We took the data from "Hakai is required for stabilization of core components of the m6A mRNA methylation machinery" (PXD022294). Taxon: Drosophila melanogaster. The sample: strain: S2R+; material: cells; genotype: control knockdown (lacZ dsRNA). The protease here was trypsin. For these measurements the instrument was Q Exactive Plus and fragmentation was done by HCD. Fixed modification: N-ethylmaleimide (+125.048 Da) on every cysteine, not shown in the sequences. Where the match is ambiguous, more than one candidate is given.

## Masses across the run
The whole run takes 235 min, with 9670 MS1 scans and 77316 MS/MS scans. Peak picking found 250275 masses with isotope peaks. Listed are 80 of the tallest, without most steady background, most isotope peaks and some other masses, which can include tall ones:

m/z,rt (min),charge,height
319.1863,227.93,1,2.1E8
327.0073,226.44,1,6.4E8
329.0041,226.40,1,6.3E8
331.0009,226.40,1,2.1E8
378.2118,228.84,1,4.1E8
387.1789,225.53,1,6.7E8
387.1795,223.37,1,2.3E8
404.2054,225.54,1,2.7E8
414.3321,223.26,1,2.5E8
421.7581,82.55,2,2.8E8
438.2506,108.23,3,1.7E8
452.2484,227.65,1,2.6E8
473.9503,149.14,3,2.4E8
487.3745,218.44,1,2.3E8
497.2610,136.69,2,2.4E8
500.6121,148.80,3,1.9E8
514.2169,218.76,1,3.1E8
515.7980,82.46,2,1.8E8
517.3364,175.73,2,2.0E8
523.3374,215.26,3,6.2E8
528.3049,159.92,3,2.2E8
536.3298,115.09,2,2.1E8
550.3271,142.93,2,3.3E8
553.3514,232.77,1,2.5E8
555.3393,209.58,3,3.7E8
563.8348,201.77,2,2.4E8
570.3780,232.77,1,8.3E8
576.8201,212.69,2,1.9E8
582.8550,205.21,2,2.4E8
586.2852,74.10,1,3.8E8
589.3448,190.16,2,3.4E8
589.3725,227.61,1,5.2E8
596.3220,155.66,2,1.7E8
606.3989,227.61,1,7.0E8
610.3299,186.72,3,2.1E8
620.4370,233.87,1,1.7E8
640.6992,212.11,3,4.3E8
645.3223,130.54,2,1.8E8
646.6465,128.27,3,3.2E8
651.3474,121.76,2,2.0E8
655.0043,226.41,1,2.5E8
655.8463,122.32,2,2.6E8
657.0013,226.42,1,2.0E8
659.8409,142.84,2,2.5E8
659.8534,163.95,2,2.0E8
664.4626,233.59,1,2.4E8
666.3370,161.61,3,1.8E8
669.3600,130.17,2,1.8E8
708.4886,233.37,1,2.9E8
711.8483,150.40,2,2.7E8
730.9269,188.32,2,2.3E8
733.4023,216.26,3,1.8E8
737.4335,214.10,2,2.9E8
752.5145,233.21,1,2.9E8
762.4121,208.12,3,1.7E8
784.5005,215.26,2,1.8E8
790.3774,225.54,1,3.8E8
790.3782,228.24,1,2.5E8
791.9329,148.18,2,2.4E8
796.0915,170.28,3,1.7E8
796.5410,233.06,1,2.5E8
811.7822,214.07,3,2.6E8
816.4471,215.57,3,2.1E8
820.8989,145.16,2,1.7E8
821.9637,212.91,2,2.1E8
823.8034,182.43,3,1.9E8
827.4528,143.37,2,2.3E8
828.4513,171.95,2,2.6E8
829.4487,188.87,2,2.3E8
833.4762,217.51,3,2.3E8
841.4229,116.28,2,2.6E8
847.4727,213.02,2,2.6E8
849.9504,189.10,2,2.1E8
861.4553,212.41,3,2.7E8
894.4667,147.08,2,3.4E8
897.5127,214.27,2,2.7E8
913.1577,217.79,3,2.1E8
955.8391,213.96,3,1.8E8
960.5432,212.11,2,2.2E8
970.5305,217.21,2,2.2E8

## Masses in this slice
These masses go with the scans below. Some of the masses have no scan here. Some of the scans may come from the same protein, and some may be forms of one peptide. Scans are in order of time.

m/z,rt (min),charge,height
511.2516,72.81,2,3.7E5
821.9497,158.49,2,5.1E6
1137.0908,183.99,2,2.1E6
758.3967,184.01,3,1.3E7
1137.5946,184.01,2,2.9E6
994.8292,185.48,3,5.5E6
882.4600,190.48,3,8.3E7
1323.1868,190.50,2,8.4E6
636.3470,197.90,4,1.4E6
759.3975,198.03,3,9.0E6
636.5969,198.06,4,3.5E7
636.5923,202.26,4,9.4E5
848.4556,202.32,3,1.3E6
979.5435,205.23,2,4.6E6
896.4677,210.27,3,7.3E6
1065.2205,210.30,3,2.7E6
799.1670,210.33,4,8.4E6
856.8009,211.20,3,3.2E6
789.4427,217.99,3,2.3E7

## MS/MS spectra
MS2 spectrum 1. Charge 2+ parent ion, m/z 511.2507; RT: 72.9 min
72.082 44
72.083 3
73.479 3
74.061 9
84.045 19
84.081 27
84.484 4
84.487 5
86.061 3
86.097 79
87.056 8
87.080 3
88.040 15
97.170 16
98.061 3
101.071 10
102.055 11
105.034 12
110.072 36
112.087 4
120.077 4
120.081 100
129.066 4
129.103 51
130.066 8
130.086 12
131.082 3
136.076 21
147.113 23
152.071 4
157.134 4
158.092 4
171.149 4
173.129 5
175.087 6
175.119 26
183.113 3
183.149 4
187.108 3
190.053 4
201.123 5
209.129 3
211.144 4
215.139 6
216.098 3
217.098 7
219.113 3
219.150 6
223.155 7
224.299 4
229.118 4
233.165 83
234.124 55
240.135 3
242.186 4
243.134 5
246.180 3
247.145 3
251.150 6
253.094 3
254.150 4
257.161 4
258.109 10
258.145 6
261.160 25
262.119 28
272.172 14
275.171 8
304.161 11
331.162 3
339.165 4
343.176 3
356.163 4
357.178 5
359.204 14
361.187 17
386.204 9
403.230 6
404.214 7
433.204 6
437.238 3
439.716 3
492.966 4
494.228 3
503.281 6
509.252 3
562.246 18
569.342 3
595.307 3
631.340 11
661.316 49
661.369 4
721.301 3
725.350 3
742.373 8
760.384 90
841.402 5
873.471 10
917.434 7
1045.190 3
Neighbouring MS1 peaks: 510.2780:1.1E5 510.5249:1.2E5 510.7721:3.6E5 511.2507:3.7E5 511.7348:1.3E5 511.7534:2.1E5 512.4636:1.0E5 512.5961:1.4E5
Candidate sequences:
1. NFVVEEER (confident, 99%)
Source protein: 205 kDa microtubule-associated protein (Map205, P23226)
Assignments: 72.08 = immonium V | 84.05 = immonium E-H2O | 87.06 = a1 | 102.06 = immonium E | 112.09 = immonium R-NH3 | 120.08 = immonium F | 158.09 = y1-NH3 | 175.12 = y1 | 234.12 = a2 | 262.12 = b2 | 304.16 = y2 | 331.16 = y5 2+ | 343.18 = b3-H2O | 361.19 = b3 | 433.20 = y3 | 562.25 = y4 | 661.32 = y5 | 742.37 = y6-H2O | 760.38 = y6
Apparently also in the isolation window: FLEQVEQK [z=2] - 147.11 = y1 | 261.16 = b2 | 275.17 = y2 | 404.21 = y3 | 503.28 = y4 | 631.34 = y5 | 873.47 = y7

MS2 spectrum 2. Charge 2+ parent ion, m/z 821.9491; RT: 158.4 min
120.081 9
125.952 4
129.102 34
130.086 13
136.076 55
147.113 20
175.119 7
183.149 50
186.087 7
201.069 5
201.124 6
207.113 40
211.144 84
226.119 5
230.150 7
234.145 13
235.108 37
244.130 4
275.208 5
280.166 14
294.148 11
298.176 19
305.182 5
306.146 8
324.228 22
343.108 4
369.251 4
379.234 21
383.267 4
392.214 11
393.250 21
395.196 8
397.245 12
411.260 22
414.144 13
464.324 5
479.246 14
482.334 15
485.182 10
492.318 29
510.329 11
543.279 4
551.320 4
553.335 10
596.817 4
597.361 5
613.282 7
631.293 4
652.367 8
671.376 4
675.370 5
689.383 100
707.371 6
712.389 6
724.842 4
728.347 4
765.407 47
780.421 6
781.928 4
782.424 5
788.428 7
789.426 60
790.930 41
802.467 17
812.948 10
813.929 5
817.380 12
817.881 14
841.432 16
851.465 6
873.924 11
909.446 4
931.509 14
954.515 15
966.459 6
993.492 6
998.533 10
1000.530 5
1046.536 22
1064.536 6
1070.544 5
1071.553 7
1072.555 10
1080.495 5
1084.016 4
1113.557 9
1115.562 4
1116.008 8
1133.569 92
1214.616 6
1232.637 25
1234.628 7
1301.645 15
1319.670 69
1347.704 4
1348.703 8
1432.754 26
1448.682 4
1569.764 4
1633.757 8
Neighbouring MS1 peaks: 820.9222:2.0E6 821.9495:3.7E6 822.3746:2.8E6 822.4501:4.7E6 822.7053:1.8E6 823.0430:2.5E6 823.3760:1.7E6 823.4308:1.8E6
Candidate sequences:
1. LPISVSDEIPLSSASK (confident, 99%)
Source protein: 205 kDa microtubule-associated protein (Map205, P23226)
Assignments: 129.10 = y1-H2O | 130.09 = y1-NH3 | 147.11 = y1 | 183.15 = a2 | 201.12 = internal IS | 211.14 = b2 | 234.15 = y2 | 280.17 = internal PIS-H2O | 298.18 = internal PIS | 305.18 = y3 | 324.23 = b3 | 383.27 = a4 | 392.21 = y4 | 393.25 = b4-H2O | 397.25 = internal PISV | 411.26 = b4 | 479.25 = y5 | 482.33 = a5 | 492.32 = b5-H2O | 510.33 = b5 | 543.28 = internal PLSSAS | 597.36 = b6 | 671.38 = y7-H2O | 689.38 = y7 | 712.39 = b7 | 765.41 = y15 2+ | 802.47 = y8 | 812.95 = precursor-H2O 2+ | 841.43 = b8 | 931.51 = y9 | 954.52 = b9 | 1046.54 = y10 | 1115.56 = y11-H2O | 1133.57 = y11 | 1214.62 = y12-H2O | 1232.64 = y12 | 1319.67 = y13 | 1432.75 = y14
Apparently also in the isolation window: YAACNAIGQM(+15.99)STDFAQTFEKK [z=3] - 235.11 = b2 | 275.21 = y2 | 306.15 = b3 | 551.32 = y4 | 652.37 = y5 | 780.42 = y6 | 851.47 = y7 | 998.53 = y8 | 1113.56 = y9 | 1301.65 = y11 | 1448.68 = y12 | 1633.76 = y14

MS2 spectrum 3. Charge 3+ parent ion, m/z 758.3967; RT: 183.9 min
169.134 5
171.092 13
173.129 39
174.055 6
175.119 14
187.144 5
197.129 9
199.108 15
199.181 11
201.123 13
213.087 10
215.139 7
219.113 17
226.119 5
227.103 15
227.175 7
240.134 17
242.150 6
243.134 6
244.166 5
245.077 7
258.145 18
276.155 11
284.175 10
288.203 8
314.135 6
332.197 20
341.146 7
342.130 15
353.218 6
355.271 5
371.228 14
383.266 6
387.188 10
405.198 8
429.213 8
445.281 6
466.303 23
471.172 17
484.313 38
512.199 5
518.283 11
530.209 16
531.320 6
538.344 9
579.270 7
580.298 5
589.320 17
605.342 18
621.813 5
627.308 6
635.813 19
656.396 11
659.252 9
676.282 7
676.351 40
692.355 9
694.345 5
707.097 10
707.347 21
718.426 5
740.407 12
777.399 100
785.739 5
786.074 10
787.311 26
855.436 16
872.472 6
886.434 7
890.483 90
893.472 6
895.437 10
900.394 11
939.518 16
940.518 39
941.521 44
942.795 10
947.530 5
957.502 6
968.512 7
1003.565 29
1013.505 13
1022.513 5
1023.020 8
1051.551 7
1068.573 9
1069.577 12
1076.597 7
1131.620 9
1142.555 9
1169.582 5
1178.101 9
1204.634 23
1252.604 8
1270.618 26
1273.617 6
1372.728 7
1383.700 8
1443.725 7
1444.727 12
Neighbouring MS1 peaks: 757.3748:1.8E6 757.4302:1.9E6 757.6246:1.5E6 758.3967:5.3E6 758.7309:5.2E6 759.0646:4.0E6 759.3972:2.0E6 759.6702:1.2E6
Candidate sequences:
1. EKLLPDTTDEQLLTSALEEK (confident, 99%)
Source protein: 205 kDa microtubule-associated protein (Map205, P23226)
Assignments: 187.14 = internal LT-CO | 197.13 = internal LT-H2O | 199.18 = internal LL-CO | 213.09 = internal PD | 215.14 = internal LT | 227.18 = internal LL | 240.13 = b2-H2O | 242.15 = internal QL | 243.13 = internal LE | 245.08 = internal DE | 258.15 = b2 | 276.16 = y2 | 314.14 = internal PDT | 353.22 = b3-H2O | 355.27 = internal KLL | 371.23 = b3 | 387.19 = y3-H2O | 405.20 = y3 | 466.30 = b4-H2O | 484.31 = b4 | 518.28 = y4 | 530.21 = internal PDTTD | 589.32 = y5 | 635.81 = b11 2+ | 659.25 = internal PDTTDE | 676.35 = y6 | 692.36 = b12 2+ | 777.40 = y7 | 872.47 = y8-H2O | 886.43 = y16-H2O 2+ | 890.48 = y8 | 895.44 = y16 2+ | 1003.57 = y9 | 1013.51 = b9 | 1131.62 = y10 | 1142.56 = b10 | 1252.60 = b11-H2O | 1270.62 = b11 | 1383.70 = b12

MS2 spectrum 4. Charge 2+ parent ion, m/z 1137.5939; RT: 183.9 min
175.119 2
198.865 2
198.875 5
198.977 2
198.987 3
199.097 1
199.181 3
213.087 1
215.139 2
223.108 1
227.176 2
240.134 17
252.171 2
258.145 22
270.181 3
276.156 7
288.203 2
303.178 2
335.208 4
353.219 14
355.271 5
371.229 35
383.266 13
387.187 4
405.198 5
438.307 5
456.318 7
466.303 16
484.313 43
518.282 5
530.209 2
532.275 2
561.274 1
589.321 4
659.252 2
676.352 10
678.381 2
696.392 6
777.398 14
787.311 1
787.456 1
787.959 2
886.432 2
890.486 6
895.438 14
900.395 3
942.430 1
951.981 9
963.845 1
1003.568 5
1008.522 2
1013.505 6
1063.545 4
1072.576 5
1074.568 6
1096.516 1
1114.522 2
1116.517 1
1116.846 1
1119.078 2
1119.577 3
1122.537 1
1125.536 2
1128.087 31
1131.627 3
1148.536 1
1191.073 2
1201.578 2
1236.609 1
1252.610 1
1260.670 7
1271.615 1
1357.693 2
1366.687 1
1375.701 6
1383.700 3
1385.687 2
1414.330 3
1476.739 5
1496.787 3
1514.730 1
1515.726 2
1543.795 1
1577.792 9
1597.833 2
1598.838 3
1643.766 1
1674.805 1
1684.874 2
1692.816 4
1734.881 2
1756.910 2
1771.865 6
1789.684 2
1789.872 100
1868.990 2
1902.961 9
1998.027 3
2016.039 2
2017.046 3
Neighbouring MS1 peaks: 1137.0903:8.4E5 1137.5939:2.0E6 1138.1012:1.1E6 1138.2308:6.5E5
Candidate sequences:
1. EKLLPDTTDEQLLTSALEEK with an M+1 precursor (confident, 99%)
Source protein: 205 kDa microtubule-associated protein (Map205, P23226)
Assignments: 199.18 = internal LL-CO | 213.09 = internal PD | 215.14 = internal LT | 227.18 = internal LL | 240.13 = b2-H2O | 258.15 = b2 | 276.16 = y2 | 353.22 = b3-H2O | 355.27 = internal KLL | 371.23 = b3 | 387.19 = y3-H2O | 405.20 = y3 | 456.32 = a4 | 466.30 = b4-H2O | 484.31 = b4 | 518.28 = y4 | 530.21 = internal PDTTD | 589.32 = y5 | 659.25 = internal PDTTDE | 676.35 = y6 | 678.38 = b6-H2O | 696.39 = b6 | 777.40 = y7 | 886.43 = y16-H2O 2+ | 890.49 = y8 | 895.44 = y16 2+ | 951.98 = y17 2+ | 1003.57 = y9 | 1008.52 = y18 2+ | 1072.58 = y19 2+ | 1125.54 = b10-NH3 | 1128.09 = precursor-H2O 2+ | 1131.63 = y10 | 1252.61 = b11-H2O | 1260.67 = y11 | 1357.69 = y12-H2O | 1375.70 = y12 | 1383.70 = b12 | 1476.74 = y13 | 1496.79 = b13 | 1577.79 = y14 | 1597.83 = b14 | 1598.84 = b14 M+1 | 1674.81 = y15-H2O | 1684.87 = b15 | 1692.82 = y15 | 1771.87 = y16-H2O | 1789.87 = y16 | 1868.99 = b17 | 1902.96 = y17 | 1998.03 = b18 | 2016.04 = y18 | 2017.05 = y18 M+1

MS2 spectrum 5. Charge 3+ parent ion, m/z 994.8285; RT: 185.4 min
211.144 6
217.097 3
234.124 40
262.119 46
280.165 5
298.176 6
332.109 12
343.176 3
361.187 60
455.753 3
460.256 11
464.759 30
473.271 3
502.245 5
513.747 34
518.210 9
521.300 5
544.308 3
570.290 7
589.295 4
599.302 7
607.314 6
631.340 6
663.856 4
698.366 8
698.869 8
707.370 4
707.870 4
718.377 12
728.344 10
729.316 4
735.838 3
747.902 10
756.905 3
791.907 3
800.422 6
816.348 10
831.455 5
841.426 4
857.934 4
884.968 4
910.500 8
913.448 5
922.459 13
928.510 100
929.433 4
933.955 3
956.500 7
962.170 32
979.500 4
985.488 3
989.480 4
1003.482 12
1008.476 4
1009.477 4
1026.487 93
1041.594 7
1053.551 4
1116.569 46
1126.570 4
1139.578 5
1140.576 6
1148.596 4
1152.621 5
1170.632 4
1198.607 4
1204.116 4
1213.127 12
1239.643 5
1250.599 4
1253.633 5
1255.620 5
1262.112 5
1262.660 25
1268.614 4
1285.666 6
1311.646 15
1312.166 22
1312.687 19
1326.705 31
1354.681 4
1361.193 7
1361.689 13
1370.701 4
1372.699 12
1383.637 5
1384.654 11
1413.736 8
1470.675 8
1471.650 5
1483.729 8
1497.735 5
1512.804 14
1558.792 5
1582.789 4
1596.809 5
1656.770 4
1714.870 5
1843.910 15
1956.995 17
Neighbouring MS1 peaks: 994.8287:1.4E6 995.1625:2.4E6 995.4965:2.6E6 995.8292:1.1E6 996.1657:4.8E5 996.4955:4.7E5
Relative to scan 1, this peptide measures about 1960.98 Da heavier. Recurring here: scan 1's b2 and b3. Shifted by that mass, divided by the ion's charge: that scan's y5 2+ to 1311.65 (y23 2+ here).
Candidate sequences:
1. NFVVEEERLPISVSDEIPLSSAS(+79.97)KEK (likely, 65%)
2. NFVVEEERLPISVSDEIPLSS(+79.97)ASKEK (unlikely, 5%)
3. something unlisted (unlikely, 30%)
Source protein: 205 kDa microtubule-associated protein (Map205, P23226), if the peptide is right
Assignments (top candidate): 211.14 = internal LP | 234.12 = a2 | 262.12 = b2 | 280.17 = internal PIS-H2O | 298.18 = internal PIS | 332.11 = internal SDE | 343.18 = b3-H2O | 361.19 = b3 | 460.26 = b4 | 464.76 = y9-H3PO4 2+ | 473.27 = y4-H3PO4 | 502.25 = b8 2+ | 513.75 = y9 2+ | 521.30 = y10-H3PO4 2+ | 544.31 = y5-H3PO4 | 570.29 = y10 2+ | 589.30 = b5 | 599.30 = internal PISVSD | 607.31 = b10 2+ | 631.34 = y6-H3PO4 | 663.86 = b11 2+ | 698.37 = b12-H2O 2+ | 698.87 = b12-H2O 2+ M+1 | 707.37 = b12 2+ | 707.87 = b12 2+ M+1 | 718.38 = y7-H3PO4 | 729.32 = y6 | 735.84 = y13 2+ | 747.90 = b13-H2O 2+ | 756.91 = b13 2+ | 791.91 = b14-NH3 2+ | 800.42 = b14 2+ | 816.35 = y7 | 831.46 = y8-H3PO4 | 857.93 = b15 2+ | 884.97 = y17-H3PO4 2+ | 913.45 = b16-H2O 2+ | 922.46 = b16 2+ | 928.51 = y9-H3PO4 | 929.43 = y8 | 933.96 = y17 2+ | 962.17 = precursor-H3PO4 3+ | 1003.48 = b8 | 1008.48 = y9-H2O | 1009.48 = y9-H2O M+1 | 1026.49 = y9 | 1041.59 = y10-H3PO4 | 1116.57 = b9 | 1139.58 = y10 | 1140.58 = y10 M+1 | 1148.60 = y21-H3PO4 2+ | 1170.63 = y11-H3PO4 | 1213.13 = y22-H3PO4 2+ | 1250.60 = y11-H2O | 1262.11 = y22 2+ | 1262.66 = y23-H3PO4 2+ | 1268.61 = y11 | 1285.67 = y12-H3PO4 | 1311.65 = y23 2+ | 1326.71 = b11 | 1361.19 = y24 2+ | 1361.69 = y24 2+ M+1 | 1372.70 = y13-H3PO4 | 1383.64 = y12 | 1413.74 = b12 | 1470.68 = y13 | 1512.80 = b13 | 1558.79 = y15-H3PO4 | 1656.77 = y15 | 1714.87 = b15 | 1843.91 = b16 | 1957.00 = b17

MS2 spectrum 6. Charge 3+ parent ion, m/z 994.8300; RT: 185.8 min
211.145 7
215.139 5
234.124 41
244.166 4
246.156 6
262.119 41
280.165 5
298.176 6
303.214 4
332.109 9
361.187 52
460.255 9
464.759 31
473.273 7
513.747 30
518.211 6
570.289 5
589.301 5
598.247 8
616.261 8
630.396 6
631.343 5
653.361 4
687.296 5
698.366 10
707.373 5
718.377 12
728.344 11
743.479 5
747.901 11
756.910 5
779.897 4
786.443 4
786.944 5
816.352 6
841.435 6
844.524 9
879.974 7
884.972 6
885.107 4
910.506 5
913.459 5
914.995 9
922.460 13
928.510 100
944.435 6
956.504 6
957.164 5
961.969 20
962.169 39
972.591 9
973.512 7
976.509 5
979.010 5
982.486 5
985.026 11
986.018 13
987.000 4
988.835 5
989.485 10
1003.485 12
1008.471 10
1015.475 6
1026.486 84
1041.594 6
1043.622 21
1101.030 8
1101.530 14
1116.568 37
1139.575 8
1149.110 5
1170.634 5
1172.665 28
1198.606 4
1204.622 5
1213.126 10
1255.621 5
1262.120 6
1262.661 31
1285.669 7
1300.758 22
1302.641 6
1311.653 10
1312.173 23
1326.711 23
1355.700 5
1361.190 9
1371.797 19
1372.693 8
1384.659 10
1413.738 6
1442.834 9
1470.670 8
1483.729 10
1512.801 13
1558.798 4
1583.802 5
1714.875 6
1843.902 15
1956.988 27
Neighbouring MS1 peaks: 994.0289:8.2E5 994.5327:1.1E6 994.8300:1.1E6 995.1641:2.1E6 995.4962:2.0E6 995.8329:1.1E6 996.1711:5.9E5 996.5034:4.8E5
Against scan 1, the neutral mass is about 1960.98 Da heavier. Recurring here: scan 1's b2 and b3. Moved by the same mass, divided by the ion's charge: scan 1's y5 2+ to 1311.65 (y23 2+ here).
Candidate sequences:
1. NFVVEEERLPISVSDEIPLSSAS(+79.97)KEK (likely, 65%)
2. NFVVEEERLPISVSDEIPLSS(+79.97)ASKEK (unlikely, 5%)
3. something unlisted (unlikely, 30%)
Source protein: 205 kDa microtubule-associated protein (Map205, P23226), if the peptide is right
Assignments (top candidate): 211.15 = internal LP | 234.12 = a2 | 262.12 = b2 | 280.17 = internal PIS-H2O | 298.18 = internal PIS | 332.11 = internal SDE | 361.19 = b3 | 460.26 = b4 | 464.76 = y9-H3PO4 2+ | 473.27 = y4-H3PO4 | 513.75 = y9 2+ | 570.29 = y10 2+ | 589.30 = b5 | 631.34 = y6-H3PO4 | 698.37 = b12-H2O 2+ | 707.37 = b12 2+ | 718.38 = y7-H3PO4 | 747.90 = b13-H2O 2+ | 756.91 = b13 2+ | 779.90 = y15-H3PO4 2+ | 816.35 = y7 | 884.97 = y17-H3PO4 2+ | 913.46 = b16-H2O 2+ | 922.46 = b16 2+ | 928.51 = y9-H3PO4 | 962.17 = precursor-H3PO4 3+ | 979.01 = b17 2+ | 988.84 = precursor-H2O 3+ | 1003.49 = b8 | 1008.47 = y9-H2O | 1026.49 = y9 | 1041.59 = y10-H3PO4 | 1116.57 = b9 | 1139.58 = y10 | 1170.63 = y11-H3PO4 | 1213.13 = y22-H3PO4 2+ | 1262.12 = y22 2+ | 1262.66 = y23-H3PO4 2+ | 1285.67 = y12-H3PO4 | 1302.64 = y23-H2O 2+ | 1311.65 = y23 2+ | 1326.71 = b11 | 1361.19 = y24 2+ | 1372.69 = y13-H3PO4 | 1413.74 = b12 | 1470.67 = y13 | 1512.80 = b13 | 1558.80 = y15-H3PO4 | 1714.88 = b15 | 1843.90 = b16 | 1956.99 = b17

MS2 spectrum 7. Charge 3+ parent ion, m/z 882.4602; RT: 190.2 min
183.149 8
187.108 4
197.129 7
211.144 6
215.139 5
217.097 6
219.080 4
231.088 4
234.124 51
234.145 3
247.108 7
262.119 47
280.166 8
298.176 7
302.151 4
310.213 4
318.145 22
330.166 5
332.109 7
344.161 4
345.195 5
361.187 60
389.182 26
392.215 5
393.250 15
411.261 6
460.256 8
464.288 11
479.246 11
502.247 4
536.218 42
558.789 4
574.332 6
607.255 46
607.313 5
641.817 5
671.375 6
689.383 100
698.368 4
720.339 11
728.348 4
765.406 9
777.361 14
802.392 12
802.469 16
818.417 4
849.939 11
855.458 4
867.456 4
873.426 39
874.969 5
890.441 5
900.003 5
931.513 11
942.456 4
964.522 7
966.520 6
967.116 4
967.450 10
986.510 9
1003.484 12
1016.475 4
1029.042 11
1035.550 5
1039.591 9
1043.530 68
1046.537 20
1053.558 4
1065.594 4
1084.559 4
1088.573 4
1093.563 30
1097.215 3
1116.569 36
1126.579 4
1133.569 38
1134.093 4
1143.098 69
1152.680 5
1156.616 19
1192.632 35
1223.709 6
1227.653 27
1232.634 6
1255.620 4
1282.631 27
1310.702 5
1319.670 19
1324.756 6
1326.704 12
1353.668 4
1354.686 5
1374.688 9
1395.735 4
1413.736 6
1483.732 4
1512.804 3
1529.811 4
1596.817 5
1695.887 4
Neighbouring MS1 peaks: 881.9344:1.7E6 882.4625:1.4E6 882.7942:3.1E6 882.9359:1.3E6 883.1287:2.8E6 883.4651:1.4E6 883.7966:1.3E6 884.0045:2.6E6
Compared with scan 2, the neutral mass is about 1002.48 Da heavier. Shared peaks include that scan's y7, y8, y9, y10, y11, y12, y13 and y15 2+. Moved by the same mass: that scan's b3 to 1326.70 (b11 here), b4 to 1413.74 (b12 here), b5 to 1512.80 (b13 here).
Candidate sequences:
1. NFVVEEERLPISVSDEIPLSSASK (confident, 99%)
Source protein: 205 kDa microtubule-associated protein (Map205, P23226)
Assignments: 183.15 = internal LP-CO | 187.11 = internal SV | 211.14 = internal LP | 234.12 = a2 | 234.15 = y2 | 262.12 = b2 | 280.17 = internal PIS-H2O | 298.18 = internal PIS | 332.11 = internal SDE | 344.16 = b3-NH3 | 345.20 = y7 2+ | 361.19 = b3 | 392.22 = y4 | 411.26 = internal LPIS | 460.26 = b4 | 479.25 = y5 | 502.25 = b8 2+ | 558.79 = b9 2+ | 607.31 = b10 2+ | 671.38 = y7-H2O | 689.38 = y7 | 698.37 = b12-H2O 2+ | 765.41 = y15 2+ | 802.47 = y8 | 900.00 = y17 2+ | 931.51 = y9 | 964.52 = y18 2+ | 1003.48 = b8 | 1029.04 = y19 2+ | 1046.54 = y10 | 1084.56 = y20-H2O 2+ | 1088.57 = a9 | 1093.56 = y20 2+ | 1116.57 = b9 | 1133.57 = y11 | 1134.09 = y21-H2O 2+ | 1143.10 = y21 2+ | 1192.63 = y22 2+ | 1232.63 = y12 | 1319.67 = y13 | 1326.70 = b11 | 1395.74 = b12-H2O | 1413.74 = b12 | 1512.80 = b13 | 1529.81 = y15

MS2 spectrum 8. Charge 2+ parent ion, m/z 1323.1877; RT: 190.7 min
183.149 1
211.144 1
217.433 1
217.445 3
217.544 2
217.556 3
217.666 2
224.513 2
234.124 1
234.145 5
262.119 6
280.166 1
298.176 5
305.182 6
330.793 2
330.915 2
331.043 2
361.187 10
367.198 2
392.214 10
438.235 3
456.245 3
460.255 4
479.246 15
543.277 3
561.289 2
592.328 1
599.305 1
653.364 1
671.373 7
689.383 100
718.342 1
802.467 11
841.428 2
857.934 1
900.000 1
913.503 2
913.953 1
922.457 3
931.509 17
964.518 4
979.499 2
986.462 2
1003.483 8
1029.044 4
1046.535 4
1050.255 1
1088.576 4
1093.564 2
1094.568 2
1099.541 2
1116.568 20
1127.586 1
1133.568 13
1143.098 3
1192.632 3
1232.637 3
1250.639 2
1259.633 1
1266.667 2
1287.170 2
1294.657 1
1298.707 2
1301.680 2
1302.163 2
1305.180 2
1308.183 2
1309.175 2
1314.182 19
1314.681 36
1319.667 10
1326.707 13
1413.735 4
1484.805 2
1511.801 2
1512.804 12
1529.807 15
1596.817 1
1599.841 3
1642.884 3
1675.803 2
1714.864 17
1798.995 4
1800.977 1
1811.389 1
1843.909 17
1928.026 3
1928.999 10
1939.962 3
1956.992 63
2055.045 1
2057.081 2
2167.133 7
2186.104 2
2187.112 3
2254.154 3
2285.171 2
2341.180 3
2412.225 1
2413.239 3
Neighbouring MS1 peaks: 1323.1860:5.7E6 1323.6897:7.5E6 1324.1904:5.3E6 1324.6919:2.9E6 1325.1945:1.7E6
The same neutral mass as scan 7, in a different charge state. Recurring here: that scan's y13, y15, y17 2+, y18 2+, y19 2+, y20 2+, y21 2+ and y22 2+.
Candidate sequences:
1. NFVVEEERLPISVSDEIPLSSASK (confident, 99%)
Source protein: 205 kDa microtubule-associated protein (Map205, P23226)
Assignments: 183.15 = internal LP-CO | 211.14 = internal LP | 234.12 = a2 | 234.15 = y2 | 262.12 = b2 | 280.17 = internal PIS-H2O | 298.18 = internal PIS | 305.18 = y3 | 361.19 = b3 | 392.21 = y4 | 456.25 = internal PLSSA | 460.26 = b4 | 479.25 = y5 | 543.28 = internal PLSSAS | 592.33 = y6 | 599.31 = internal PISVSD | 671.37 = y7-H2O | 689.38 = y7 | 718.34 = b6 | 802.47 = y8 | 857.93 = b15 2+ | 900.00 = y17 2+ | 913.50 = y9-H2O | 922.46 = b16 2+ | 931.51 = y9 | 964.52 = y18 2+ | 986.46 = b8-NH3 | 1003.48 = b8 | 1029.04 = y19 2+ | 1046.54 = y10 | 1088.58 = a9 | 1093.56 = y20 2+ | 1099.54 = b9-NH3 | 1116.57 = b9 | 1127.59 = b20 2+ | 1133.57 = y11 | 1143.10 = y21 2+ | 1192.63 = y22 2+ | 1232.64 = y12 | 1298.71 = a11 | 1314.18 = precursor-H2O 2+ | 1314.68 = precursor-NH3 2+ | 1319.67 = y13 | 1326.71 = b11 | 1413.74 = b12 | 1484.81 = a13 | 1511.80 = y15-H2O | 1512.80 = b13 | 1529.81 = y15 | 1599.84 = b14 | 1642.88 = y16 | 1714.86 = b15 | 1799.00 = y17 | 1843.91 = b16 | 1928.03 = y18 | 1929.00 = a17 | 1939.96 = b17-NH3 | 1956.99 = b17 | 2057.08 = y19 | 2167.13 = b19 | 2186.10 = y20 | 2187.11 = y20 M+1 | 2254.15 = b20 | 2285.17 = y21 | 2341.18 = b21 | 2412.23 = b22 | 2413.24 = b22 M+1

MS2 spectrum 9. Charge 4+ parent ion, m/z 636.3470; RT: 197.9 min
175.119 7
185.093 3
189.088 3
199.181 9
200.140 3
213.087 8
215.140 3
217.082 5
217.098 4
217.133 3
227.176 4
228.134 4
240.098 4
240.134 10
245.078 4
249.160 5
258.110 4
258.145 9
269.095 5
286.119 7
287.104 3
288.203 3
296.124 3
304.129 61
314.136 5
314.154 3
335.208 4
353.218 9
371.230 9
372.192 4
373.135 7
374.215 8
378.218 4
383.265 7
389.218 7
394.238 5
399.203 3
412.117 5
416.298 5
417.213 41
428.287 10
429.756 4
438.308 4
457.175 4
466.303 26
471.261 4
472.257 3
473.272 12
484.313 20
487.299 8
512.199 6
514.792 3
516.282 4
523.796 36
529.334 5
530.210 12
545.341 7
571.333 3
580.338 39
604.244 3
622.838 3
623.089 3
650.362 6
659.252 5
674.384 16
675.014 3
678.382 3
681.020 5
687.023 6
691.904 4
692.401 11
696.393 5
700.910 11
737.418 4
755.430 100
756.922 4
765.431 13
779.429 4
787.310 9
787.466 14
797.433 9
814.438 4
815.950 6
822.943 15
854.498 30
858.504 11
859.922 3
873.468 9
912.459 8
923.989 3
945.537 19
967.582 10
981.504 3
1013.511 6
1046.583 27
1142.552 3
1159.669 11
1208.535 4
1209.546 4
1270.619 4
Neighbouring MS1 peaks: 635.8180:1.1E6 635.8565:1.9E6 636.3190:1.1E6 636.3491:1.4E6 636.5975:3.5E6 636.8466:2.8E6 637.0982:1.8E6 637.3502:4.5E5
Compared with scan 3, the neutral mass is about 269.19 Da heavier. The peaks in common include that scan's b2, b3, b4, b9, b10 and b11. Shifted by that mass: scan 3's y2 to 545.34 (y4 here), y3 to 674.38 (y5 here), y4 to 787.47 (y6 here), y5 to 858.50 (y7 here), y6 to 945.54 (y8 here).
Candidate sequences:
1. EKLLPDTTDEQLLTSALEEKLR (confident, 99%)
Source protein: 205 kDa microtubule-associated protein (Map205, P23226)
Assignments: 175.12 = y1 | 185.09 = internal PD-CO | 189.09 = internal TS | 199.18 = internal LL-CO | 200.14 = y3-NH3 2+ | 213.09 = internal PD | 215.14 = internal LT | 217.08 = internal DT | 227.18 = internal LL | 240.10 = internal EQ-H2O | 240.13 = b2-H2O | 245.08 = internal DE | 258.11 = internal EQ | 258.15 = b2 | 288.20 = y2 | 296.12 = internal PDT-H2O | 314.14 = internal PDT | 353.22 = b3-H2O | 371.23 = b3 | 373.14 = internal DEQ | 394.24 = y6 2+ | 416.30 = y3 | 429.76 = y7 2+ | 466.30 = b4-H2O | 473.27 = y8 2+ | 484.31 = b4 | 514.79 = y9-H2O 2+ | 523.80 = y9 2+ | 530.21 = internal PDTTD | 545.34 = y4 | 571.33 = y10-H2O 2+ | 580.34 = y10 2+ | 659.25 = internal PDTTDE | 674.38 = y5 | 678.38 = b6-H2O | 687.02 = y18 3+ | 691.90 = y12-H2O 2+ | 692.40 = y12-NH3 2+ | 696.39 = b6 | 700.91 = y12 2+ | 756.92 = y13-NH3 2+ | 765.43 = y13 2+ | 779.43 = b7-H2O | 787.47 = y6 | 797.43 = b7 | 814.44 = y14-NH3 2+ | 822.94 = y14 2+ | 858.50 = y7 | 873.47 = y15 2+ | 923.99 = y16 2+ | 945.54 = y8 | 981.50 = y17 2+ | 1013.51 = b9 | 1046.58 = y9 | 1142.55 = b10 | 1159.67 = y10 | 1270.62 = b11

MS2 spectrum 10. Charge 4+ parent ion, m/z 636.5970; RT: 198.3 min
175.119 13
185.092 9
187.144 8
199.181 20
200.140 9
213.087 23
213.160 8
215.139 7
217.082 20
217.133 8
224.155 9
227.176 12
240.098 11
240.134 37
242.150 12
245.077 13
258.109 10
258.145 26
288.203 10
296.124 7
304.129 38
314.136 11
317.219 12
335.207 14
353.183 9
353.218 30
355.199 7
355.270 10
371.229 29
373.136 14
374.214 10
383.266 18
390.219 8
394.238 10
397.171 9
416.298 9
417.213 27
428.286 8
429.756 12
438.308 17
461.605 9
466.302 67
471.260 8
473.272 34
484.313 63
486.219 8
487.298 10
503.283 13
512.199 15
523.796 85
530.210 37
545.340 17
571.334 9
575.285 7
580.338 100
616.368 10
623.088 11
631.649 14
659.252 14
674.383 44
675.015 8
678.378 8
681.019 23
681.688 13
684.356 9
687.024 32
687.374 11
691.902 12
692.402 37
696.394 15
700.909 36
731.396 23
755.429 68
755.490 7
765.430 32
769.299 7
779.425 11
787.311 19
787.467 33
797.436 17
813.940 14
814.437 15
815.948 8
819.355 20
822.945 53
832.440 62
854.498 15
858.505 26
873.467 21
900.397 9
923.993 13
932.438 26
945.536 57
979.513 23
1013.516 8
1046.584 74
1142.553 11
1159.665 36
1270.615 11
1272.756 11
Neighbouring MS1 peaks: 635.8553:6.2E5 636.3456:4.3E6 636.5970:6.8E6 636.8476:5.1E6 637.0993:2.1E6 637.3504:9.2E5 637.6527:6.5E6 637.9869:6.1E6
Candidate sequences:
1. EKLLPDTTDEQLLTSALEEKLR with an M+1 precursor (confident, 99%)
Source protein: 205 kDa microtubule-associated protein (Map205, P23226)
Assignments: 175.12 = y1 | 185.09 = internal PD-CO | 187.14 = internal LT-CO | 199.18 = internal LL-CO | 200.14 = y3-NH3 2+ | 213.09 = internal PD | 215.14 = internal LT | 217.08 = internal DT | 227.18 = internal LL | 240.10 = internal EQ-H2O | 240.13 = b2-H2O | 242.15 = internal QL | 245.08 = internal DE | 258.11 = internal EQ | 258.15 = b2 | 288.20 = y2 | 296.12 = internal PDT-H2O | 314.14 = internal PDT | 353.22 = b3-H2O | 355.27 = internal KLL | 371.23 = b3 | 373.14 = internal DEQ | 390.22 = b7-H2O 2+ | 394.24 = y6 2+ | 416.30 = y3 | 429.76 = y7 2+ | 466.30 = b4-H2O | 473.27 = y8 2+ | 484.31 = b4 | 486.22 = internal DEQL | 523.80 = y9 2+ | 530.21 = internal PDTTD | 545.34 = y4 | 571.33 = y10-H2O 2+ | 580.34 = y10 2+ | 659.25 = internal PDTTDE | 674.38 = y5 | 678.38 = b6-H2O | 687.02 = y18 3+ | 691.90 = y12-H2O 2+ | 692.40 = y12-NH3 2+ | 696.39 = b6 | 700.91 = y12 2+ | 765.43 = y13 2+ | 779.43 = b7-H2O | 787.47 = y6 | 797.44 = b7 | 813.94 = y14-H2O 2+ | 814.44 = y14-NH3 2+ | 822.95 = y14 2+ | 858.51 = y7 | 873.47 = y15 2+ | 923.99 = y16 2+ | 945.54 = y8 | 1013.52 = b9 | 1046.58 = y9 | 1142.55 = b10 | 1159.67 = y10 | 1270.62 = b11 | 1272.76 = y11

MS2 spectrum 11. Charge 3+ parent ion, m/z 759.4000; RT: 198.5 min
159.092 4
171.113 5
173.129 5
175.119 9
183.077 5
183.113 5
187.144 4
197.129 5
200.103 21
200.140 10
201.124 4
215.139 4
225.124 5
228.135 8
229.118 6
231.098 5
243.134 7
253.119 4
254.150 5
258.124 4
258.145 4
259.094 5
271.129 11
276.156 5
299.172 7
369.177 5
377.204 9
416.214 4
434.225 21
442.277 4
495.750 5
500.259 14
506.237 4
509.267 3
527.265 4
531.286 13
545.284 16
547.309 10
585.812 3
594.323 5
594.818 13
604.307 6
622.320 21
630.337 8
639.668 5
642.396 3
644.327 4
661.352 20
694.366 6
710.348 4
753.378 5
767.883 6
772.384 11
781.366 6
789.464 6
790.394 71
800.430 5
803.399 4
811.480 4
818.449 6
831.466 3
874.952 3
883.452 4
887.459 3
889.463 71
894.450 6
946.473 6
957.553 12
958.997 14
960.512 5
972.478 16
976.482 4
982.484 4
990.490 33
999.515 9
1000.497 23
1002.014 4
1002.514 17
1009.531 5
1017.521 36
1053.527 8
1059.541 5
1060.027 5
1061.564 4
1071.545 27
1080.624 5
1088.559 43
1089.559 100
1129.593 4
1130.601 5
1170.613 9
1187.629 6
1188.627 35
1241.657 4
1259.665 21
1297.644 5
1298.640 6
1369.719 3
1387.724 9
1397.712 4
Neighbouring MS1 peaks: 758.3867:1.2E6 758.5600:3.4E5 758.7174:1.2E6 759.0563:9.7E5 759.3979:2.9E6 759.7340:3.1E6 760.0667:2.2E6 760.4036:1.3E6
Candidate sequences:
1. EELLHPVGDVVAQVENLGTEK (confident, 99%)
Source protein: 205 kDa microtubule-associated protein (Map205, P23226)
Assignments: 171.11 = internal VA | 197.13 = internal PV | 200.10 = internal AQ | 200.14 = internal QV-CO | 201.12 = internal VE-CO | 215.14 = internal EL-CO | 225.12 = internal EL-H2O | 228.14 = internal QV | 229.12 = internal VE | 231.10 = a2 | 243.13 = internal EL | 254.15 = internal PVG | 258.15 = y2-H2O | 259.09 = b2 | 276.16 = y2 | 299.17 = internal VAQ | 369.18 = internal PVGD | 377.20 = y3 | 416.21 = y4-H2O | 434.23 = y4 | 495.75 = b9 2+ | 500.26 = y9-H2O 2+ | 509.27 = y9 2+ | 545.28 = b10 2+ | 547.31 = y5 | 585.81 = b11-H2O 2+ | 594.32 = y11 2+ | 594.82 = b11 2+ | 604.31 = b5-H2O | 622.32 = b5 | 630.34 = b12 2+ | 644.33 = y6-NH3 | 661.35 = y6 | 694.37 = b13 2+ | 772.38 = y7-H2O | 790.39 = y7 | 800.43 = b7-H2O | 818.45 = b7 | 887.46 = y17-H2O 2+ | 889.46 = y8 | 972.48 = b9-H2O | 990.49 = b9 | 999.52 = y9-H2O | 1000.50 = y9-NH3 | 1017.52 = y9 | 1061.56 = a10 | 1071.55 = b10-H2O | 1088.56 = y10 | 1089.56 = b10 | 1170.61 = b11-H2O | 1187.63 = y11 | 1188.63 = b11 | 1241.66 = b12-H2O | 1259.67 = b12 | 1369.72 = b13-H2O | 1387.72 = b13

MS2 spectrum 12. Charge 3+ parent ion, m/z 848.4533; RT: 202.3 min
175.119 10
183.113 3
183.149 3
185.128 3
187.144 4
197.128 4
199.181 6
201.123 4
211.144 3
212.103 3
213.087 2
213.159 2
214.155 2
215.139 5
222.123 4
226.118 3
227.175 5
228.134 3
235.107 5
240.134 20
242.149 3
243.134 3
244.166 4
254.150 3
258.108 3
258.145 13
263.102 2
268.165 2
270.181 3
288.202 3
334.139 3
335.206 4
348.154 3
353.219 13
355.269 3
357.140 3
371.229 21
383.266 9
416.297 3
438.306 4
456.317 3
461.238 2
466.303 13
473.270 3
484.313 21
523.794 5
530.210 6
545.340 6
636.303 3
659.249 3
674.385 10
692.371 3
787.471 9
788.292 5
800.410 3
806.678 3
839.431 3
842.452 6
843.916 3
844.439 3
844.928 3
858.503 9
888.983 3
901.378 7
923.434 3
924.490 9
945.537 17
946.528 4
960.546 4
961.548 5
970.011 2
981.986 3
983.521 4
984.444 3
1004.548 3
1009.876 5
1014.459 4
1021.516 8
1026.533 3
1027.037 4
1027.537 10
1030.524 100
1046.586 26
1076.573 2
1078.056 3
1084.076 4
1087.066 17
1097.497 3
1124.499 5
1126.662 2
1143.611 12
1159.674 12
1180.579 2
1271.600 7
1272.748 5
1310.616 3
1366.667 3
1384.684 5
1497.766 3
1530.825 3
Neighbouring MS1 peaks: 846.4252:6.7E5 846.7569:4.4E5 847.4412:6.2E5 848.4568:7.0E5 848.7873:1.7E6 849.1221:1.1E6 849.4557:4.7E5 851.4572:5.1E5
Relative to scan 9, the neutral mass is about 0.98 Da heavier. Shared peaks include that scan's y5, y6, y7, y8, y8 2+, y9, y9 2+ and y10. Shifted by that mass, divided by the ion's charge: that scan's b11 to 1271.60, y16 2+ to 924.49, y17 2+ to 981.99.
Candidate sequences:
1. EKLLPDTTDEQ(+0.98)LLTSALEEKLR (probable, 95%)
Source protein: 205 kDa microtubule-associated protein (Map205, P23226)
Assignments: 175.12 = y1 | 183.15 = internal LP-CO | 185.13 = internal AL | 187.14 = internal LT-CO | 197.13 = internal LT-H2O | 199.18 = internal LL-CO | 211.14 = internal LP | 213.09 = internal PD | 215.14 = internal LT | 227.18 = internal LL | 240.13 = b2-H2O | 243.13 = internal Q(+0.98)L | 258.15 = b2 | 288.20 = y2 | 353.22 = b3-H2O | 355.27 = internal KLL | 371.23 = b3 | 416.30 = y3 | 456.32 = a4 | 466.30 = b4-H2O | 473.27 = y8 2+ | 484.31 = b4 | 523.79 = y9 2+ | 530.21 = internal PDTTD | 545.34 = y4 | 636.30 = b11 2+ | 659.25 = internal PDTTDE | 674.39 = y5 | 787.47 = y6 | 842.45 = precursor-H2O 3+ | 858.50 = y7 | 924.49 = y16 2+ | 945.54 = y8 | 981.99 = y17 2+ | 1021.52 = y18-H2O 2+ | 1030.52 = y18 2+ | 1046.59 = y9 | 1078.06 = y19-H2O 2+ | 1087.07 = y19 2+ | 1143.61 = y20 2+ | 1159.67 = y10 | 1271.60 = b11 | 1272.75 = y11 | 1366.67 = b12-H2O | 1384.68 = b12 | 1497.77 = b13 | 1530.83 = y13

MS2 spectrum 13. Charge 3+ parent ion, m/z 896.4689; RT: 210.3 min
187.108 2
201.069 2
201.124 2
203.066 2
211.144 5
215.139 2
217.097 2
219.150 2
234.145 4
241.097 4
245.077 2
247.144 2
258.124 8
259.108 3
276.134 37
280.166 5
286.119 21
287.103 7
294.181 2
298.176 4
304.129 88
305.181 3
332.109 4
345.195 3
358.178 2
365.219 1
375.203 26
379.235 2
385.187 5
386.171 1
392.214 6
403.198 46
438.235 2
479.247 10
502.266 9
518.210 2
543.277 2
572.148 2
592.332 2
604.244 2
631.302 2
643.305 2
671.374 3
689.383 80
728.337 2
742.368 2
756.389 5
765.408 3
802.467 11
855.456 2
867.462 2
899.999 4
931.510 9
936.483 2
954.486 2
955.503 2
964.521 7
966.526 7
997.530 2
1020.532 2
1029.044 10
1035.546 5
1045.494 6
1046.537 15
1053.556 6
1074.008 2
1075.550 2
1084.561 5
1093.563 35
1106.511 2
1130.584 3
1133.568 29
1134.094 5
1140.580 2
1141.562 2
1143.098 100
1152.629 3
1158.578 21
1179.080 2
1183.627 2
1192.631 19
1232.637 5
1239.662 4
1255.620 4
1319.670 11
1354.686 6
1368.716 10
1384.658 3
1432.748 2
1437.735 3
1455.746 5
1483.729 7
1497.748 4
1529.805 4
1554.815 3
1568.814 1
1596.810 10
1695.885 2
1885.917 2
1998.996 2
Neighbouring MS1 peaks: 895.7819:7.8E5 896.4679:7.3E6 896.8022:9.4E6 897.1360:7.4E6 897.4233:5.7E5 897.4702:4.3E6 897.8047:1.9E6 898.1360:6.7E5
Relative to scan 8, this peptide measures about 42.02 Da heavier. Recurring here: scan 8's y13, y15, y17 2+, y18 2+, y19 2+, y20 2+, y21 2+ and y22 2+. Shifted by that mass: scan 8's b4 to 502.27, b8 to 1045.49, b9 to 1158.58, b11 to 1368.72, b12 to 1455.75.
Candidate sequences:
1. (+42.01)-NFVVEEERLPISVSDEIPLSSASK (likely, 70%)
2. something unlisted (unlikely, 30%)
Source protein: 205 kDa microtubule-associated protein (Map205, P23226), if the peptide is right
Assignments: 187.11 = internal SV | 201.12 = internal IS | 203.07 = internal SD | 211.14 = internal LP | 219.15 = internal FV-CO | 234.15 = y2 | 245.08 = internal DE | 247.14 = internal FV | 276.13 = a2 | 280.17 = internal PIS-H2O | 286.12 = b2-H2O | 287.10 = b2-NH3 | 298.18 = internal PIS | 304.13 = b2 | 305.18 = y3 | 332.11 = internal SDE | 345.20 = y7 2+ | 375.20 = a3 | 385.19 = b3-H2O | 386.17 = b3-NH3 | 392.21 = y4 | 403.20 = b3 | 479.25 = y5 | 502.27 = b4 | 543.28 = internal PLSSAS | 592.33 = y6 | 631.30 = b5 | 671.37 = y7-H2O | 689.38 = y7 | 765.41 = y15 2+ | 802.47 = y8 | 900.00 = y17 2+ | 931.51 = y9 | 964.52 = y18 2+ | 1020.53 = y19-NH3 2+ | 1029.04 = y19 2+ | 1045.49 = b8 | 1046.54 = y10 | 1084.56 = y20-H2O 2+ | 1093.56 = y20 2+ | 1130.58 = a9 | 1133.57 = y11 | 1134.09 = y21-H2O 2+ | 1141.56 = b9-NH3 | 1143.10 = y21 2+ | 1158.58 = b9 | 1183.63 = y22-H2O 2+ | 1192.63 = y22 2+ | 1232.64 = y12 | 1255.62 = b10 | 1319.67 = y13 | 1368.72 = b11 | 1432.75 = y14 | 1437.74 = b12-H2O | 1455.75 = b12 | 1529.81 = y15 | 1554.82 = b13 | 1885.92 = b16 | 1999.00 = b17

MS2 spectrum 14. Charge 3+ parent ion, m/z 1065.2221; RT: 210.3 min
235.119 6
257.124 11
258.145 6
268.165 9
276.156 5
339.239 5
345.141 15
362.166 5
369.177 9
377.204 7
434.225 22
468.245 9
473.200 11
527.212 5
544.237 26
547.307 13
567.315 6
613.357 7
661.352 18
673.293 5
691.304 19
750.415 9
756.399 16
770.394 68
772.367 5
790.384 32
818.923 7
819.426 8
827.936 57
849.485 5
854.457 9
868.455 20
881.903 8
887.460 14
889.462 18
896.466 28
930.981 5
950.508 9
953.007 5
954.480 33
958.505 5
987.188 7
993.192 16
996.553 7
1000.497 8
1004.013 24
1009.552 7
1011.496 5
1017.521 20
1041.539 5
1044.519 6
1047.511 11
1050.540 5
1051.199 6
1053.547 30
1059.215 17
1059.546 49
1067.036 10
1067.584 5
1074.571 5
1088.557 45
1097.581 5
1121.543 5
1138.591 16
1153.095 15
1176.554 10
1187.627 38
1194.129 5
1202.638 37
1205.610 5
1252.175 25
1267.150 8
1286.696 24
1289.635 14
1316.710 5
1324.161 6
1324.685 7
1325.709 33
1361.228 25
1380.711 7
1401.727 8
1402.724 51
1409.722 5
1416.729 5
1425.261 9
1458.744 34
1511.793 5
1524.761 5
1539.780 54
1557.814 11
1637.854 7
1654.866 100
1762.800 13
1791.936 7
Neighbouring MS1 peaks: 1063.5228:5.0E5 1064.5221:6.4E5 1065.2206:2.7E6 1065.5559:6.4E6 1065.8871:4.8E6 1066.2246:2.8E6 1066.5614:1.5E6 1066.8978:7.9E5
Relative to scan 11, the neutral mass is about 917.47 Da heavier. Shared peaks include scan 11's y3, y4, y5, y6, y8, y9, y10 and y11. Shifted by that mass, divided by the ion's charge: that scan's b2 to 1176.55 (b10 here), b5 to 1539.78 (b13 here), b9 2+ to 954.48 (b17 2+ here), b10 2+ to 1004.01 (b18 2+ here), b11 2+ to 1053.55 (b19 2+ here).
Candidate sequences:
1. SEQQAFVKEELLHPVGDVVAQVENLGTEK (confident, 99%)
Source protein: 205 kDa microtubule-associated protein (Map205, P23226)
Assignments: 235.12 = internal HP | 257.12 = internal QQ | 258.15 = y2-H2O | 276.16 = y2 | 345.14 = b3 | 369.18 = internal PVGD | 377.20 = y3 | 434.23 = y4 | 468.25 = internal PVGDV | 473.20 = b4 | 527.21 = b5-NH3 | 544.24 = b5 | 547.31 = y5 | 567.32 = internal PVGDVV | 661.35 = y6 | 673.29 = b6-H2O | 691.30 = b6 | 770.39 = b13 2+ | 772.37 = b7-H2O | 818.92 = b14 2+ | 819.43 = y16-NH3 2+ | 827.94 = y16 2+ | 868.46 = b15 2+ | 887.46 = y17-H2O 2+ | 889.46 = y8 | 896.47 = y17 2+ | 950.51 = y26 3+ | 953.01 = y18 2+ | 954.48 = b17 2+ | 993.19 = y27 3+ | 1000.50 = y9-NH3 | 1004.01 = b18 2+ | 1009.55 = y19 2+ | 1017.52 = y9 | 1047.51 = b9 | 1053.55 = b19 2+ | 1059.22 = precursor-H2O 3+ | 1059.55 = precursor-NH3 3+ | 1088.56 = y10 | 1138.59 = y21 2+ | 1153.10 = b21 2+ | 1176.55 = b10 | 1187.63 = y11 | 1202.64 = b22 2+ | 1252.18 = y23 2+ | 1267.15 = b23 2+ | 1286.70 = y12 | 1289.64 = b11 | 1316.71 = y24-H2O 2+ | 1324.16 = b24 2+ | 1325.71 = y24 2+ | 1361.23 = y25 2+ | 1380.71 = b25 2+ | 1401.73 = y13 | 1402.72 = b12 | 1425.26 = y26 2+ | 1458.74 = y14 | 1511.79 = a13 | 1539.78 = b13 | 1557.81 = y15 | 1654.87 = y16 | 1791.94 = y17

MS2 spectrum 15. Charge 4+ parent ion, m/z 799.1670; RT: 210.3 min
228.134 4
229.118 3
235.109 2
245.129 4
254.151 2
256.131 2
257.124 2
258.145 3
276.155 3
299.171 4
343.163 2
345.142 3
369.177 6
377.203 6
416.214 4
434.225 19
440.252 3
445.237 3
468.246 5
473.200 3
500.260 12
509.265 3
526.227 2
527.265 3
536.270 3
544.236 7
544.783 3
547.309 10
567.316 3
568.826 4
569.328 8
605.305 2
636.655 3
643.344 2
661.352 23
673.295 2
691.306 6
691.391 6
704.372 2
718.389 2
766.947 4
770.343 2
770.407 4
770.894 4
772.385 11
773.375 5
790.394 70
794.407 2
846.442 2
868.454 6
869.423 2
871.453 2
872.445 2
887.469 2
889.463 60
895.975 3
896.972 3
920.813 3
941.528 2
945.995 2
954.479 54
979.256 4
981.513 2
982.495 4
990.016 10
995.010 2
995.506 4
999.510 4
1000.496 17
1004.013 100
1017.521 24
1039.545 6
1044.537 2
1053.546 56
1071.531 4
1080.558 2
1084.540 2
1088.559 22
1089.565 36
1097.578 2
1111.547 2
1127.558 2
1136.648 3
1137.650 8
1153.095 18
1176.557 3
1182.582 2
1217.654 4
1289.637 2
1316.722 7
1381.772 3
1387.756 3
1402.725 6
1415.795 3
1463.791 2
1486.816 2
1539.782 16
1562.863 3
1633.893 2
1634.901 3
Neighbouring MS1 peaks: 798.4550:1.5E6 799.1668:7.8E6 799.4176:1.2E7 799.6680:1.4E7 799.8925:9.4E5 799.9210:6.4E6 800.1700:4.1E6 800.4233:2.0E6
The same neutral mass as scan 14, in a different charge state and at about the same time. Recurring here: scan 14's y2, y3, y4, y5, y6, y8, y9 and y10.
Candidate sequences:
1. SEQQAFVKEELLHPVGDVVAQVENLGTEK (confident, 99%)
Source protein: 205 kDa microtubule-associated protein (Map205, P23226)
Assignments: 228.13 = internal QV | 229.12 = internal VE | 254.15 = internal PVG | 257.12 = internal QQ | 258.15 = y2-H2O | 276.16 = y2 | 299.17 = internal VAQ | 343.16 = internal VEN | 345.14 = b3 | 369.18 = internal PVGD | 377.20 = y3 | 416.21 = y4-H2O | 434.23 = y4 | 445.24 = y8 2+ | 468.25 = internal PVGDV | 473.20 = b4 | 500.26 = y9-H2O 2+ | 509.27 = y9 2+ | 526.23 = b5-H2O | 536.27 = y10-NH3 2+ | 544.24 = b5 | 544.78 = y10 2+ | 547.31 = y5 | 567.32 = internal PVGDVV | 636.66 = b17 3+ | 643.34 = y6-H2O | 661.35 = y6 | 673.30 = b6-H2O | 691.31 = b6 | 770.89 = y15-NH3 2+ | 772.39 = y7-H2O | 773.38 = y7-NH3 | 790.39 = y7 | 868.45 = b15 2+ | 871.45 = y8-H2O | 872.45 = y8-NH3 | 887.47 = y17-H2O 2+ | 889.46 = y8 | 896.97 = b16 2+ | 920.81 = b25 3+ | 954.48 = b17 2+ | 995.01 = b18-H2O 2+ | 995.51 = b18-NH3 2+ | 999.51 = y9-H2O | 1000.50 = y9-NH3 | 1004.01 = b18 2+ | 1017.52 = y9 | 1044.54 = b19-H2O 2+ | 1053.55 = b19 2+ | 1071.53 = y10-NH3 | 1080.56 = b20-NH3 2+ | 1088.56 = y10 | 1153.10 = b21 2+ | 1176.56 = b10 | 1289.64 = b11 | 1402.73 = b12 | 1539.78 = b13

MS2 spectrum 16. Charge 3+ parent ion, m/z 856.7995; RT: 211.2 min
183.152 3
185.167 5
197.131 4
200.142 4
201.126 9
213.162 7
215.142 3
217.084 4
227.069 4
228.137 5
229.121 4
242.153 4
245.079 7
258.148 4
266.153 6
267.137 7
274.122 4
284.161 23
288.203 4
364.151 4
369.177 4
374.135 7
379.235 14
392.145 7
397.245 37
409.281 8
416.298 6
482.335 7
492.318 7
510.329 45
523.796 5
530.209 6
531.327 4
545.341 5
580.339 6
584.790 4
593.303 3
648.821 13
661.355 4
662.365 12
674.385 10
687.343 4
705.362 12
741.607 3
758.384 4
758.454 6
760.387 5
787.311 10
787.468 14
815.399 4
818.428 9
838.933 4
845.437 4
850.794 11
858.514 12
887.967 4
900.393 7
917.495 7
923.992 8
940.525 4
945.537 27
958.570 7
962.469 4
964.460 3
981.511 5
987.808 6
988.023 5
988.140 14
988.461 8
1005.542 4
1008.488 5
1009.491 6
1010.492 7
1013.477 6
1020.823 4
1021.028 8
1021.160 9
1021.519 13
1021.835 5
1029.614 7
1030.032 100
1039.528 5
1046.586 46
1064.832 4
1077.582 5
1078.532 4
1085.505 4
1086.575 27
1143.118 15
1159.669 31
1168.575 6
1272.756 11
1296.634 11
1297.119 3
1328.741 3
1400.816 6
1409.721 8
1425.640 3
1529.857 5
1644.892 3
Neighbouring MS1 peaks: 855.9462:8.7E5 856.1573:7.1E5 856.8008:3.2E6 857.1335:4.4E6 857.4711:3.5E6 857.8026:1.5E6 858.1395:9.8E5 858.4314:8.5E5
Against scan 9, this peptide measures about 26.02 Da heavier. The peaks in common include that scan's y6, y8, y9, y9 2+, y10, y10 2+, y16 2+ and y17 2+. Shifted by that mass: that scan's b2 to 284.16, b3 to 397.25, b4 to 510.33, b9 to 1039.53, b10 to 1168.58.
Candidate sequences:
1. (+26.02)-EKLLPDTTDEQLLTSALEEKLR (probable, 90%)
Source protein: 205 kDa microtubule-associated protein (Map205, P23226)
Assignments: 200.14 = y3-NH3 2+ | 217.08 = internal DT | 242.15 = internal QL | 245.08 = internal DE | 258.15 = internal EK | 266.15 = b2-H2O | 267.14 = b2-NH3 | 284.16 = b2 | 288.20 = y2 | 379.24 = b3-H2O | 397.25 = b3 | 416.30 = y3 | 482.34 = a4 | 492.32 = b4-H2O | 510.33 = b4 | 523.80 = y9 2+ | 530.21 = internal PDTTD | 545.34 = y4 | 580.34 = y10 2+ | 584.79 = b10 2+ | 648.82 = b11 2+ | 674.39 = y5 | 705.36 = b12 2+ | 787.47 = y6 | 850.79 = precursor-H2O 3+ | 923.99 = y16 2+ | 945.54 = y8 | 981.51 = y17 2+ | 1021.03 = y18-H2O 2+ | 1021.52 = b9-H2O | 1030.03 = y18 2+ | 1039.53 = b9 | 1046.59 = y9 | 1086.58 = y19 2+ | 1143.12 = y20 2+ | 1159.67 = y10 | 1168.58 = b10 | 1272.76 = y11 | 1296.63 = b11 | 1400.82 = y12 | 1409.72 = b12 | 1529.86 = y13 | 1644.89 = y14

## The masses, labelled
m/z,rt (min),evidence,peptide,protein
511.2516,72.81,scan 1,NFVVEEER,Map205
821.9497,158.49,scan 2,LPISVSDEIPLSSASK,Map205
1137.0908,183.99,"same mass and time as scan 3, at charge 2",EKLLPDTTDEQLLTSALEEK,Map205
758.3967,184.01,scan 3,EKLLPDTTDEQLLTSALEEK,Map205
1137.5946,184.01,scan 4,EKLLPDTTDEQLLTSALEEK with an M+1 precursor,Map205
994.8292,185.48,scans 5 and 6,NFVVEEERLPISVSDEIPLSSAS(+79.97)KEK (uncertain),"Map205, if the peptide is right"
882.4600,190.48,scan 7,NFVVEEERLPISVSDEIPLSSASK,Map205
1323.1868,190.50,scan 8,NFVVEEERLPISVSDEIPLSSASK,Map205
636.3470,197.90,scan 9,EKLLPDTTDEQLLTSALEEKLR,Map205
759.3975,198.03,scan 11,EELLHPVGDVVAQVENLGTEK,Map205
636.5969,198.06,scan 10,EKLLPDTTDEQLLTSALEEKLR with an M+1 precursor,Map205
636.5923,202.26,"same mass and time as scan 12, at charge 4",EKLLPDTTDEQ(+0.98)LLTSALEEKLR,Map205
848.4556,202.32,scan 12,EKLLPDTTDEQ(+0.98)LLTSALEEKLR,Map205
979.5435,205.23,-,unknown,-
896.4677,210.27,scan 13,(+42.01)-NFVVEEERLPISVSDEIPLSSASK (uncertain),"Map205, if the peptide is right"
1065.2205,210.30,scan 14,SEQQAFVKEELLHPVGDVVAQVENLGTEK,Map205
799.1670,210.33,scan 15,SEQQAFVKEELLHPVGDVVAQVENLGTEK,Map205
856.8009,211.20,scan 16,(+26.02)-EKLLPDTTDEQLLTSALEEKLR,Map205
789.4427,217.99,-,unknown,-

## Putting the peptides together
- Scans 1, 2, 3, 4, 7, 8, 9, 10, 11, 12, 14, 15 and 16: 7 peptides of 205 kDa microtubule-associated protein (Map205, P23226). These scans cover residues 661-735 of its 1185 residues. Scans 5, 6 and 13 may belong here too.